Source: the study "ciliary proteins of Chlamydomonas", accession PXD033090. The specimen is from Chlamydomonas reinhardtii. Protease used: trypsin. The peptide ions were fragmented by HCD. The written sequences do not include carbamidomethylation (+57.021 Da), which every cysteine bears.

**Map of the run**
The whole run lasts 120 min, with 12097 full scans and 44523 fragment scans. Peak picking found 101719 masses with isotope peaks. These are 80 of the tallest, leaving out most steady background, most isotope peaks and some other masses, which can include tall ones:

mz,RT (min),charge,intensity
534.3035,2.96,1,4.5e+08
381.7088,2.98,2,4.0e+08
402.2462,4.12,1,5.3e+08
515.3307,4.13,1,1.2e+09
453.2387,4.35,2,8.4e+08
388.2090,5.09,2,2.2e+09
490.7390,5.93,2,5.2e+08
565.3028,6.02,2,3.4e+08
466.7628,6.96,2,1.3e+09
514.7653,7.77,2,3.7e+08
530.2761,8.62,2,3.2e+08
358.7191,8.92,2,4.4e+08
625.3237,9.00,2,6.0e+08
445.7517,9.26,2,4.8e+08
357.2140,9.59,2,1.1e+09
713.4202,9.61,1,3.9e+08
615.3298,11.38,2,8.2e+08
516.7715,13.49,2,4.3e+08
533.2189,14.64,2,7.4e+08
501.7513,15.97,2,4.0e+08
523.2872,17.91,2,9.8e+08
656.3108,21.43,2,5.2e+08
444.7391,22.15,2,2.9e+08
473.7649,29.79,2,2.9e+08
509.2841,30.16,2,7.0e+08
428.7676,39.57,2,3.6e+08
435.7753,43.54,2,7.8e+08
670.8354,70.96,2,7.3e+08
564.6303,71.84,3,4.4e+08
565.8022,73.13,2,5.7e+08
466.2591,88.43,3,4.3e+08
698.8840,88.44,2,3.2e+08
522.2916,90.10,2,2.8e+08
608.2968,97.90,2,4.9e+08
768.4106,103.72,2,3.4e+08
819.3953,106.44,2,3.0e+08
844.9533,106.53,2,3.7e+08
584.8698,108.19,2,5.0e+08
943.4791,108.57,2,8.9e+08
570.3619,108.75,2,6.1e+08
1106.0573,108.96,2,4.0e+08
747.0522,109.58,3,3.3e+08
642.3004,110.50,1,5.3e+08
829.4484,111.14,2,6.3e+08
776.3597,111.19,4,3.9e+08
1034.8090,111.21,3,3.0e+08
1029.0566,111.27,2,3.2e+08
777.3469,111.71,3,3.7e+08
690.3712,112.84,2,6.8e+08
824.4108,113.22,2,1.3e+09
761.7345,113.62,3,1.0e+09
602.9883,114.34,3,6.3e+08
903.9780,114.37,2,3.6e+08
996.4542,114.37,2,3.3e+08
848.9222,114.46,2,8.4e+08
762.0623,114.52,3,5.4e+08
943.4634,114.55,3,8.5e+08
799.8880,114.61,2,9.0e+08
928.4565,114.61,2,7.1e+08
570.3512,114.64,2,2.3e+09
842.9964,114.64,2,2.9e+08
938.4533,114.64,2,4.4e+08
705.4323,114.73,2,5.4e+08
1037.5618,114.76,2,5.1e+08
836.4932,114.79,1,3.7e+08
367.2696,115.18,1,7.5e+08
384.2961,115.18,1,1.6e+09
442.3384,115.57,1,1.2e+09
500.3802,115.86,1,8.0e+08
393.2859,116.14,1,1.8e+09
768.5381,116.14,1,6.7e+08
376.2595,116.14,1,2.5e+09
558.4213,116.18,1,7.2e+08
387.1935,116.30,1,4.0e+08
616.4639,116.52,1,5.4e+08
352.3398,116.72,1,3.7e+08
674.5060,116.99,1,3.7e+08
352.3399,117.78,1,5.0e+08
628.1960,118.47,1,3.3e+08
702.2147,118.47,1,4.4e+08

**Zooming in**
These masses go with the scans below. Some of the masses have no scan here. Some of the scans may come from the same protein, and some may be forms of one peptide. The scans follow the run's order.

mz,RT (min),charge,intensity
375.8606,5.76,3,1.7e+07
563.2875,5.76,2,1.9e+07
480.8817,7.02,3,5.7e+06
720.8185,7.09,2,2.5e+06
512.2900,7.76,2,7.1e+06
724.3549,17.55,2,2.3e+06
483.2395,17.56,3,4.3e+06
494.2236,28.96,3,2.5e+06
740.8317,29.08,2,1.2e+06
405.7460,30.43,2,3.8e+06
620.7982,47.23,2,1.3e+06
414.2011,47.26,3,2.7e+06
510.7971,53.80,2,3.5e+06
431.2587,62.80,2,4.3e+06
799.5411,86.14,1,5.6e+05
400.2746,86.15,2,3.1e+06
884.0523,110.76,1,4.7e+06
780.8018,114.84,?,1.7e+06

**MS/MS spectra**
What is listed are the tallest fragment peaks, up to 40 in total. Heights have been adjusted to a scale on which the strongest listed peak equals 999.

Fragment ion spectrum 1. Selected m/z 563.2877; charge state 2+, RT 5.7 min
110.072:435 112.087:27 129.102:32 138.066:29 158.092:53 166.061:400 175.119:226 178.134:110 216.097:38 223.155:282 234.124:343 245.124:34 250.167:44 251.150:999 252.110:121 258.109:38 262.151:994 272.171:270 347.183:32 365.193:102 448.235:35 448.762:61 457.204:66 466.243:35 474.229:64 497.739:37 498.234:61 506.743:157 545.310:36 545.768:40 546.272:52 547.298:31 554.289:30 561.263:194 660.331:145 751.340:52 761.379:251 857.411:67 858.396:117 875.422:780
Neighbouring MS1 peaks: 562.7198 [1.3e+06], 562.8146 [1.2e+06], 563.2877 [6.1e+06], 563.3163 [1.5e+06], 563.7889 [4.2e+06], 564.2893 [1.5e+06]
Fragment ions: {"175.119": "y1", "262.151": "y2", "474.229": "y4", "561.263": "y5", "660.331": "y6", "761.379": "y7", "875.422": "y8", "506.743": "y9(2+)", "251.150": "b2", "365.193": "b3", "466.243": "b4", "158.092": "y1-NH3", "245.124": "y2-NH3", "457.204": "y4-NH3", "857.411": "y8-H2O", "858.396": "y8-NH3", "497.739": "y9-H2O(2+)", "498.234": "y9-NH3(2+)", "347.183": "b3-H2O", "448.235": "b4-H2O", "547.298": "b5-H2O", "223.155": "a2", "216.097": "int NT", "252.110": "int HN", "110.072": "immonium H", "112.087": "immonium R-NH3"}
Possible sequences: {"LHNTVSPDSR": "near certain"}

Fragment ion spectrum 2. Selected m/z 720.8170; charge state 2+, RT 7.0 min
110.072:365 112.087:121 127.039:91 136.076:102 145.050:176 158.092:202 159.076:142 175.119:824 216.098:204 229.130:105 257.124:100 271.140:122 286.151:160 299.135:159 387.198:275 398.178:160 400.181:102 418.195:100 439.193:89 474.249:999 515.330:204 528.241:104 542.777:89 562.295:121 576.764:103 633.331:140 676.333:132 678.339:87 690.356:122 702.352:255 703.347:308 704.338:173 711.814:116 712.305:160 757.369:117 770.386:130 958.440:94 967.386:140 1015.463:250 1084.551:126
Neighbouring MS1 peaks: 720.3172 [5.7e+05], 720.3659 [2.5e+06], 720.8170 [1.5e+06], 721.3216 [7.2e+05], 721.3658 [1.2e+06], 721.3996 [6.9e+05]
Fragment ions: {"175.119": "y1", "474.249": "y4", "757.369": "y7", "958.440": "y10", "1015.463": "y11", "576.764": "y12(2+)", "967.386": "b11", "158.092": "y1-NH3", "229.130": "y2-NH3", "711.814": "parent-H2O(2+)", "712.305": "parent-NH3(2+)", "299.135": "int GGSP", "110.072": "immonium H", "112.087": "immonium R-NH3"}
Possible sequences: {"SSNHGGGSPADPMAR": "very likely"}
Probably co-isolated: SAGAAGGSLHASASAAR [z=2] - b2 159.076, b3 216.098, y6 562.295, y7 633.331, y8 770.386, y12 1084.551

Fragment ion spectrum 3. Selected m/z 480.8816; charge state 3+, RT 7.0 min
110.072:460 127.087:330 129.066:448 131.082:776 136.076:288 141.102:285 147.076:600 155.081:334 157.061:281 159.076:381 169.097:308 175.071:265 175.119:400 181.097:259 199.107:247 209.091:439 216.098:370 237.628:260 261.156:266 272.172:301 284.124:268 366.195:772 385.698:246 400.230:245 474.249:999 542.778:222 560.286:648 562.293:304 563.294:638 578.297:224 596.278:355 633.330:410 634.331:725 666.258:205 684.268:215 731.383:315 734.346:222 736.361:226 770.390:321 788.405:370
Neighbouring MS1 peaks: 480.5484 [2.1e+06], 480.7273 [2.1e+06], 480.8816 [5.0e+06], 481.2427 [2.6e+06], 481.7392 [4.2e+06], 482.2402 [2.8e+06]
Fragment ions: {"175.119": "y1", "474.249": "y4", "237.628": "y4(2+)", "175.071": "b2", "684.268": "b8", "157.061": "b2-H2O", "666.258": "b8-H2O", "147.076": "a2", "284.124": "int PAD", "110.072": "immonium H"}
Possible sequences: {"SSNHGGGSPADPMAR": "very likely"}

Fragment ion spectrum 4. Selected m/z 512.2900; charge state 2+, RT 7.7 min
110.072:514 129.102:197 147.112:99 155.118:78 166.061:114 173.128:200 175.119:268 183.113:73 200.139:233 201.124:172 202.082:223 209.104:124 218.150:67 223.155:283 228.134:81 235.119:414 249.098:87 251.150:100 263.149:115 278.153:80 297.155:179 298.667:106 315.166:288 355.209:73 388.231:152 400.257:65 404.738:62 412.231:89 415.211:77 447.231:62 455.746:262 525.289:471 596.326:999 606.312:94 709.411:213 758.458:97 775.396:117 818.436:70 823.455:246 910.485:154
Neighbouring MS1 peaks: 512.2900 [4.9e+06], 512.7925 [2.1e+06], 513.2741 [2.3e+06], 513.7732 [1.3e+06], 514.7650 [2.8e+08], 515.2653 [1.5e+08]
Fragment ions: {"175.119": "y1", "388.231": "y3", "525.289": "y4", "263.149": "y4(2+)", "596.326": "y5", "298.667": "y5(2+)", "709.411": "y6", "355.209": "y6(2+)", "823.455": "y7", "412.231": "y7(2+)", "910.485": "y8", "455.746": "y8(2+)", "201.124": "b2", "315.166": "b3", "447.231": "y8-NH3(2+)", "183.113": "b2-H2O", "297.155": "b3-H2O", "173.128": "a2", "200.139": "int NI-CO", "202.082": "int SN", "209.104": "int AH", "228.134": "int NI", "110.072": "immonium H"}
Possible sequences: {"LSNIAHNVR": "near certain"}

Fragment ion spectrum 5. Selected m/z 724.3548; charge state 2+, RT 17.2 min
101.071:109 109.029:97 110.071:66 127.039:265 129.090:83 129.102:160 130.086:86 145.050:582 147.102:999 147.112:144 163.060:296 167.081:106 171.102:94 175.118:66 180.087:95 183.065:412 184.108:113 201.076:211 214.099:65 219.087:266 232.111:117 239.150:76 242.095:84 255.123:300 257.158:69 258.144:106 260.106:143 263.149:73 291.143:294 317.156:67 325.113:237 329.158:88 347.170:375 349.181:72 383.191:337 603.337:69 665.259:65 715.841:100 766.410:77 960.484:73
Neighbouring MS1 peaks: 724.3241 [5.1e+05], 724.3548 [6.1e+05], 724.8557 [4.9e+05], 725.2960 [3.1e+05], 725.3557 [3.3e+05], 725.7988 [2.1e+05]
Fragment ions: {"147.112": "y1", "603.337": "y5", "766.410": "y6", "960.484": "y8", "260.106": "b2", "129.102": "y1-H2O", "130.086": "y1-NH3", "257.158": "y2-H2O", "258.144": "y2-NH3", "242.095": "b2-H2O", "665.259": "b6-NH3", "101.071": "a1", "232.111": "a2", "715.841": "parent-NH3(2+)", "110.071": "immonium H"}
Possible sequences: {"QMVEGHYTNLQK": "very likely"}

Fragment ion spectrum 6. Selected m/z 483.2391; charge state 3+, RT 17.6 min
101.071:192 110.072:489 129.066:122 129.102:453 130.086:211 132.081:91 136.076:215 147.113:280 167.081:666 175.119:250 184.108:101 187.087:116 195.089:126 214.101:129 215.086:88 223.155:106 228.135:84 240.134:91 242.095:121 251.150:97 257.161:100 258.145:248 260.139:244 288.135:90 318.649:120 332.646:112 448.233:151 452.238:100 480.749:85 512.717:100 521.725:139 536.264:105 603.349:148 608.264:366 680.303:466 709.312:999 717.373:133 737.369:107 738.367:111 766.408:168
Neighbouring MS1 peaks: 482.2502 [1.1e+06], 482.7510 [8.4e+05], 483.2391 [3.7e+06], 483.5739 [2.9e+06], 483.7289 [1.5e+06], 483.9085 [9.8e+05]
Same neutral mass as scan 5, in a different charge state and at about the same time. Shared peaks include that scan's y1, y5 and y6.
Fragment ions: {"147.113": "y1", "603.349": "y5", "766.408": "y6", "452.238": "y7(2+)", "480.749": "y8(2+)", "129.102": "y1-H2O", "130.086": "y1-NH3", "257.161": "y2-H2O", "258.145": "y2-NH3", "536.264": "y9-H2O(2+)", "242.095": "b2-H2O", "332.646": "b6-H2O(2+)", "521.725": "b9-H2O(2+)", "101.071": "a1", "110.072": "immonium H", "136.076": "immonium Y"}
Possible sequences: {"QMVEGHYTNLQK": "very likely"}

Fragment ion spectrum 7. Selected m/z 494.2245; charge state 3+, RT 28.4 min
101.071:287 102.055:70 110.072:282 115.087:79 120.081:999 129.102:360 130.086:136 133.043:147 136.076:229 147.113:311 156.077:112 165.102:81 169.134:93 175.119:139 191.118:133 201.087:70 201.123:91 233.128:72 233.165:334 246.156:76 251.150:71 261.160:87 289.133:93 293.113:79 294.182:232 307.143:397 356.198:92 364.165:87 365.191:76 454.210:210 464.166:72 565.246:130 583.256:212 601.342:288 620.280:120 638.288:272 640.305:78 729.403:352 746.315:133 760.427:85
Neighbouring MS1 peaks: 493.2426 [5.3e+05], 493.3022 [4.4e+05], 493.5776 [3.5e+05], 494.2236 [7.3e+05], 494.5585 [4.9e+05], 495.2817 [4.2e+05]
Fragment ions: {"147.113": "y1", "307.143": "y2", "454.210": "y3", "583.256": "y4", "746.315": "y5", "365.191": "b3", "638.288": "b6", "129.102": "y1-H2O", "130.086": "y1-NH3", "289.133": "y2-H2O", "565.246": "y4-H2O", "620.280": "b6-H2O", "293.113": "int YE", "102.055": "immonium E", "110.072": "immonium H", "120.081": "immonium F", "133.043": "immonium C(cam)", "136.076": "immonium Y"}
Possible sequences: {"LNHADSPYEFCK": "near certain"}

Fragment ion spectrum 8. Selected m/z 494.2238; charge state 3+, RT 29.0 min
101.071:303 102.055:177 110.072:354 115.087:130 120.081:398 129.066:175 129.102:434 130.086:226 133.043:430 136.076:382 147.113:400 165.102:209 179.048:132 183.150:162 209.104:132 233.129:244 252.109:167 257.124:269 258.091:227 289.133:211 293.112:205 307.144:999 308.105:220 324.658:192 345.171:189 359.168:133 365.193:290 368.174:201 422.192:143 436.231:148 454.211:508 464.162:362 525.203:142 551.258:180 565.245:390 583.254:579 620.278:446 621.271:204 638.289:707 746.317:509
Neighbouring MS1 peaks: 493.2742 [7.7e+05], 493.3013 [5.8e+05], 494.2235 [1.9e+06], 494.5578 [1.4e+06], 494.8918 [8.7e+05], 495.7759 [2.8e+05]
The same precursor as scan 7. Recurring here: scan 7's b3, b6, y1, y2, y3, y4 and y5.
Fragment ions: {"147.113": "y1", "307.144": "y2", "454.211": "y3", "583.254": "y4", "746.317": "y5", "422.192": "y6(2+)", "365.193": "b3", "436.231": "b4", "551.258": "b5", "638.289": "b6", "368.174": "b7(2+)", "129.102": "y1-H2O", "130.086": "y1-NH3", "289.133": "y2-H2O", "565.245": "y4-H2O", "620.278": "b6-H2O", "359.168": "b7-H2O(2+)", "209.104": "int HA", "252.109": "int NH", "293.112": "int YE", "308.105": "int FC", "102.055": "immonium E", "110.072": "immonium H", "120.081": "immonium F", "133.043": "immonium C(cam)", "136.076": "immonium Y"}
Possible sequences: {"LNHADSPYEFCK": "near certain"}

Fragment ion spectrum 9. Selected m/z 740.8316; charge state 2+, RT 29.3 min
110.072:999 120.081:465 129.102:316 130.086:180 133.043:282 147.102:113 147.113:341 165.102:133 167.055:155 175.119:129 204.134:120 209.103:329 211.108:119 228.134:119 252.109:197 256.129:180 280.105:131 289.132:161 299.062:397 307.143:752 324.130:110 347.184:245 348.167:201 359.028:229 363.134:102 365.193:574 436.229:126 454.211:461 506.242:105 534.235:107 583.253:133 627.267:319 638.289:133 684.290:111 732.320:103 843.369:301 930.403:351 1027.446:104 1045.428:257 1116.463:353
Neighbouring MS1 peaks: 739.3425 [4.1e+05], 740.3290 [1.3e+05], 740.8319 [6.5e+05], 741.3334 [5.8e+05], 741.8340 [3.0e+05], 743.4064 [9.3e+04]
The same neutral mass as scan 8, at another charge and at about the same time. Recurring here: scan 8's b3, b4, b6, y1, y2, y3 and y4.
Fragment ions: {"147.113": "y1", "307.143": "y2", "454.211": "y3", "583.253": "y4", "843.369": "y6", "930.403": "y7", "1045.428": "y8", "1116.463": "y9", "627.267": "y10(2+)", "684.290": "y11(2+)", "228.134": "b2", "365.193": "b3", "436.229": "b4", "638.289": "b6", "1027.446": "b9", "129.102": "y1-H2O", "130.086": "y1-NH3", "289.132": "y2-H2O", "211.108": "b2-NH3", "347.184": "b3-H2O", "348.167": "b3-NH3", "534.235": "b5-NH3", "732.320": "parent-NH3(2+)", "209.103": "int HA", "252.109": "int NH", "324.130": "int HAD", "110.072": "immonium H", "120.081": "immonium F", "133.043": "immonium C(cam)"}
Possible sequences: {"LNHADSPYEFCK": "near certain"}

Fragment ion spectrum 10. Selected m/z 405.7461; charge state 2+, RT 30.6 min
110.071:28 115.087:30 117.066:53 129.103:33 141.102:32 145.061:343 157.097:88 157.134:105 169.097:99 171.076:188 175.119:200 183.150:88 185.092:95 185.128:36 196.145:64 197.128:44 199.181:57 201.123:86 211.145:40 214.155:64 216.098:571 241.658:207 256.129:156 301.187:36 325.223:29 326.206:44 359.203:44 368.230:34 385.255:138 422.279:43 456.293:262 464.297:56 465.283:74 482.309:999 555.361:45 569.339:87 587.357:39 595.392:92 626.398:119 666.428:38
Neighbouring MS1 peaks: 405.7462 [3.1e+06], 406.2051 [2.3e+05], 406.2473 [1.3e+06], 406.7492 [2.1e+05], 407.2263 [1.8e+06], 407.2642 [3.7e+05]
Fragment ions: {"175.119": "y1", "385.255": "y3", "482.309": "y4", "241.658": "y4(2+)", "595.392": "y5", "666.428": "y6", "145.061": "b2", "216.098": "b3", "368.230": "y3-NH3", "464.297": "y4-H2O", "465.283": "y4-NH3", "117.066": "a2", "157.134": "int AL-CO", "183.150": "int LP-CO", "185.128": "int AL", "211.145": "int LP"}
Possible sequences: {"SGALPPLR": "near certain"}

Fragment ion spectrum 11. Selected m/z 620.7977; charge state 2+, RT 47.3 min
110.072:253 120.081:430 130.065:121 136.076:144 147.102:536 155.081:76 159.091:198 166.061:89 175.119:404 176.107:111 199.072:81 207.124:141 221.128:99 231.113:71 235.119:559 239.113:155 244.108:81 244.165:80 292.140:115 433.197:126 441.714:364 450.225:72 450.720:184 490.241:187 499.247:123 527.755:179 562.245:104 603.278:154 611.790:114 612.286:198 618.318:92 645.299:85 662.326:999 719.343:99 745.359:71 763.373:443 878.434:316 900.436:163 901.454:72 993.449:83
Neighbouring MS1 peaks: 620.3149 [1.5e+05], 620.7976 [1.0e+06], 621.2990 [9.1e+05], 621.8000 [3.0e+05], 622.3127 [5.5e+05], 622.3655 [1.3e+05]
Fragment ions: {"175.119": "y1", "662.326": "y5", "763.373": "y6", "900.436": "y7", "450.720": "y7(2+)", "499.247": "y8(2+)", "527.755": "y9(2+)", "244.108": "b2", "645.299": "y5-NH3", "745.359": "y6-H2O", "441.714": "y7-H2O(2+)", "490.241": "y8-H2O(2+)", "611.790": "parent-H2O(2+)", "612.286": "parent-NH3(2+)", "155.081": "int GP", "207.124": "int PH-CO", "235.119": "int PH", "239.113": "int HT", "292.140": "int GPH", "110.072": "immonium H", "120.081": "immonium F", "159.091": "immonium W"}
Possible sequences: {"WGPHTPFNER": "near certain"}

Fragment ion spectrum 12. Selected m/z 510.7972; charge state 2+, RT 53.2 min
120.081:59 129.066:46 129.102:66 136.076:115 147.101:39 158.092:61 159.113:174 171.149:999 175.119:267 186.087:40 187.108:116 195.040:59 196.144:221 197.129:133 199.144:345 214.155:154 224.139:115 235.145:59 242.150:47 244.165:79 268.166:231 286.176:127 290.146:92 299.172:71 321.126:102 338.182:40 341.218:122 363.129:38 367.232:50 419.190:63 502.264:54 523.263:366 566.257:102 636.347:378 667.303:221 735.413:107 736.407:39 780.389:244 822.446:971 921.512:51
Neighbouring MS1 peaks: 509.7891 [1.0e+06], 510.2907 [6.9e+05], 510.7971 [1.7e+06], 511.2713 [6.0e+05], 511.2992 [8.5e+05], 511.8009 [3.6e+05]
Fragment ions: {"175.119": "y1", "338.182": "y2", "523.263": "y4", "636.347": "y5", "735.413": "y6", "822.446": "y7", "921.512": "y8", "199.144": "b2", "286.176": "b3", "158.092": "y1-NH3", "268.166": "b3-H2O", "367.232": "b4-H2O", "171.149": "a2", "159.113": "int VS-CO", "186.087": "int GQ", "187.108": "int VS", "299.172": "int LGQ", "136.076": "immonium Y"}
Possible sequences: {"VVSVLGQYR": "near certain"}

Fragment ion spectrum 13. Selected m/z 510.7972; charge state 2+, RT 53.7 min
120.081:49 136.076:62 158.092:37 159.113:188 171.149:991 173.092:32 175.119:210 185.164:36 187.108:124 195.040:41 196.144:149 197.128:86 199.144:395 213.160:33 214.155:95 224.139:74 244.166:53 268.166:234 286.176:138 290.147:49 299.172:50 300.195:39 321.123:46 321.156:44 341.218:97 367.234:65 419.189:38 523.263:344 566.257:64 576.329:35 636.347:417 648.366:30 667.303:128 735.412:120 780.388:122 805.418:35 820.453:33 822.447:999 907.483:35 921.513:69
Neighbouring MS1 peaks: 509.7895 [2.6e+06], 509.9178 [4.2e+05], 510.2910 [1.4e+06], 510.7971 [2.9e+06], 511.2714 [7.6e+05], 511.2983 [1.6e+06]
Same precursor as scan 12. The peaks in common include scan 12's b2, b3, y1, y4, y5, y6, y7 and y8.
Fragment ions: {"175.119": "y1", "523.263": "y4", "636.347": "y5", "735.412": "y6", "822.447": "y7", "921.513": "y8", "199.144": "b2", "286.176": "b3", "158.092": "y1-NH3", "321.156": "y2-NH3", "805.418": "y7-NH3", "268.166": "b3-H2O", "367.234": "b4-H2O", "171.149": "a2", "159.113": "int VS-CO", "185.164": "int VL-CO", "187.108": "int VS", "213.160": "int VL", "299.172": "int LGQ", "136.076": "immonium Y"}
Possible sequences: {"VVSVLGQYR": "near certain"}

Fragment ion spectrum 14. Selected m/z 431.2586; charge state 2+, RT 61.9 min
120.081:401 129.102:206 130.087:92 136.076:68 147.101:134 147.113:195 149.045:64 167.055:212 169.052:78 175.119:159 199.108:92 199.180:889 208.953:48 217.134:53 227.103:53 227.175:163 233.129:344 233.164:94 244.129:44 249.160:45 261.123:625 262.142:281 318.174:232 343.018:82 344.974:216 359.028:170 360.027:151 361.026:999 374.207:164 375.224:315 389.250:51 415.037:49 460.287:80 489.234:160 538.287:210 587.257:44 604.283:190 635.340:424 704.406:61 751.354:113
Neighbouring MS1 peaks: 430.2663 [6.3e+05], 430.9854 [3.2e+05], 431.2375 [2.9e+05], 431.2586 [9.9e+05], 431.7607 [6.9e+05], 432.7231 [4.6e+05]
Fragment ions: {"147.113": "y1", "262.142": "y2", "375.224": "y3", "538.287": "y4", "635.340": "y5", "318.174": "y5(2+)", "227.175": "b2", "129.102": "y1-H2O", "130.087": "y1-NH3", "244.129": "y2-H2O", "199.180": "a2", "374.207": "int LPY", "489.234": "int PYID", "136.076": "immonium Y"}
Possible sequences: {"ILPYIDK": "near certain"}

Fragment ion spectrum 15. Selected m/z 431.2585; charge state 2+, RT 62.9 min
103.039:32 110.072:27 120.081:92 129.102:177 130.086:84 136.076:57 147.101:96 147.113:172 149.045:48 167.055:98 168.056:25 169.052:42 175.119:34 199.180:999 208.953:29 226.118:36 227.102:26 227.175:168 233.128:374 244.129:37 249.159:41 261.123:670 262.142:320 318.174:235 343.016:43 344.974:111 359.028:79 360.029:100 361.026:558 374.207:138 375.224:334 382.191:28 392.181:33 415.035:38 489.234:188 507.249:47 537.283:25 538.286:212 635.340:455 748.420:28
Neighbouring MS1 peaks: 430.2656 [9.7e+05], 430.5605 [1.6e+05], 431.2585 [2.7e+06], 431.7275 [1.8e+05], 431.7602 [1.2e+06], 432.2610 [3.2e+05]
Same precursor as scan 14. Recurring here: scan 14's b2, y1, y2, y3, y4, y5 and y5(2+).
Fragment ions: {"147.113": "y1", "262.142": "y2", "375.224": "y3", "538.286": "y4", "635.340": "y5", "318.174": "y5(2+)", "748.420": "y6", "227.175": "b2", "129.102": "y1-H2O", "130.086": "y1-NH3", "244.129": "y2-H2O", "199.180": "a2", "233.128": "int PY-CO", "261.123": "int PY", "374.207": "int LPY", "392.181": "int YID", "489.234": "int PYID", "136.076": "immonium Y"}
Possible sequences: {"ILPYIDK": "near certain"}

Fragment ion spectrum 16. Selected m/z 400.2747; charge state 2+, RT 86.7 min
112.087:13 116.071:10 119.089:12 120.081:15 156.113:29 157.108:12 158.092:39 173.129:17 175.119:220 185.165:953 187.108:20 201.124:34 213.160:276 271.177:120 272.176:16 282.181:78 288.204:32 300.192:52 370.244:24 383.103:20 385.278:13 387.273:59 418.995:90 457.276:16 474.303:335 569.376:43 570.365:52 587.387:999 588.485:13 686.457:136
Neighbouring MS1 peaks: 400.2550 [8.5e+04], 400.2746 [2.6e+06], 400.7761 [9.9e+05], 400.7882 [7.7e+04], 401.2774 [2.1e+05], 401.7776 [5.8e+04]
Fragment ions: {"175.119": "y1", "288.204": "y2", "387.273": "y3", "474.303": "y4", "587.387": "y5", "686.457": "y6", "213.160": "b2", "157.108": "y1-H2O", "158.092": "y1-NH3", "271.177": "y2-NH3", "370.244": "y3-NH3", "457.276": "y4-NH3", "569.376": "y5-H2O", "570.365": "y5-NH3", "185.165": "a2", "173.129": "int LS-CO", "187.108": "int SV", "201.124": "int LS", "282.181": "int VLS-H2O", "300.192": "int VLS", "112.087": "immonium R-NH3"}
Possible sequences: {"LVLSVLR": "near certain"}

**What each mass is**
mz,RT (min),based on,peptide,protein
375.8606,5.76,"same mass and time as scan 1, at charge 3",LHNTVSPDSR,MIR domain-containing protein (A0A2K3CTW4)
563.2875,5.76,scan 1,LHNTVSPDSR,MIR domain-containing protein (A0A2K3CTW4)
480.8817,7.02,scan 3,SSNHGGGSPADPMAR,MIR domain-containing protein (A0A2K3CTW4)
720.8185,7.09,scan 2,SSNHGGGSPADPMAR,MIR domain-containing protein (A0A2K3CTW4)
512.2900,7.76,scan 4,LSNIAHNVR,MIR domain-containing protein (A0A2K3CTW4)
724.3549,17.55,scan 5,QMVEGHYTNLQK,MIR domain-containing protein (A0A2K3CTW4)
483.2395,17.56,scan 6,QMVEGHYTNLQK,MIR domain-containing protein (A0A2K3CTW4)
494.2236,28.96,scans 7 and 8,LNHADSPYEFCK,MIR domain-containing protein (A0A2K3CTW4)
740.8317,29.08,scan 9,LNHADSPYEFCK,MIR domain-containing protein (A0A2K3CTW4)
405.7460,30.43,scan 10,SGALPPLR,MIR domain-containing protein (A0A2K3CTW4)
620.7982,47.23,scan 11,WGPHTPFNER,MIR domain-containing protein (A0A2K3CTW4)
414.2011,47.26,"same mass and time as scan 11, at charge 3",WGPHTPFNER,MIR domain-containing protein (A0A2K3CTW4)
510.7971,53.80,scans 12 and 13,VVSVLGQYR,MIR domain-containing protein (A0A2K3CTW4)
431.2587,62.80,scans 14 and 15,ILPYIDK,MIR domain-containing protein (A0A2K3CTW4)
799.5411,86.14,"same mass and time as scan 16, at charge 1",LVLSVLR,MIR domain-containing protein (A0A2K3CTW4)
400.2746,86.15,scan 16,LVLSVLR,MIR domain-containing protein (A0A2K3CTW4)
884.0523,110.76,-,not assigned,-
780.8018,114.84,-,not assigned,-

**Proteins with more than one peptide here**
- Scans 1, 2, 3, 4, 5, 6, 7, 8, 9, 10, 11, 12, 13, 14, 15 and 16: 10 peptides of MIR domain-containing protein (CHLRE_16g665450v5, A0A2K3CTW4). These scans cover residues 2254-2268, 2329-2336, 2387-2417, 2635-2641, 2712-2721, 2756-2764, 2789-2798 and 2845-2853 of its 3210 residues.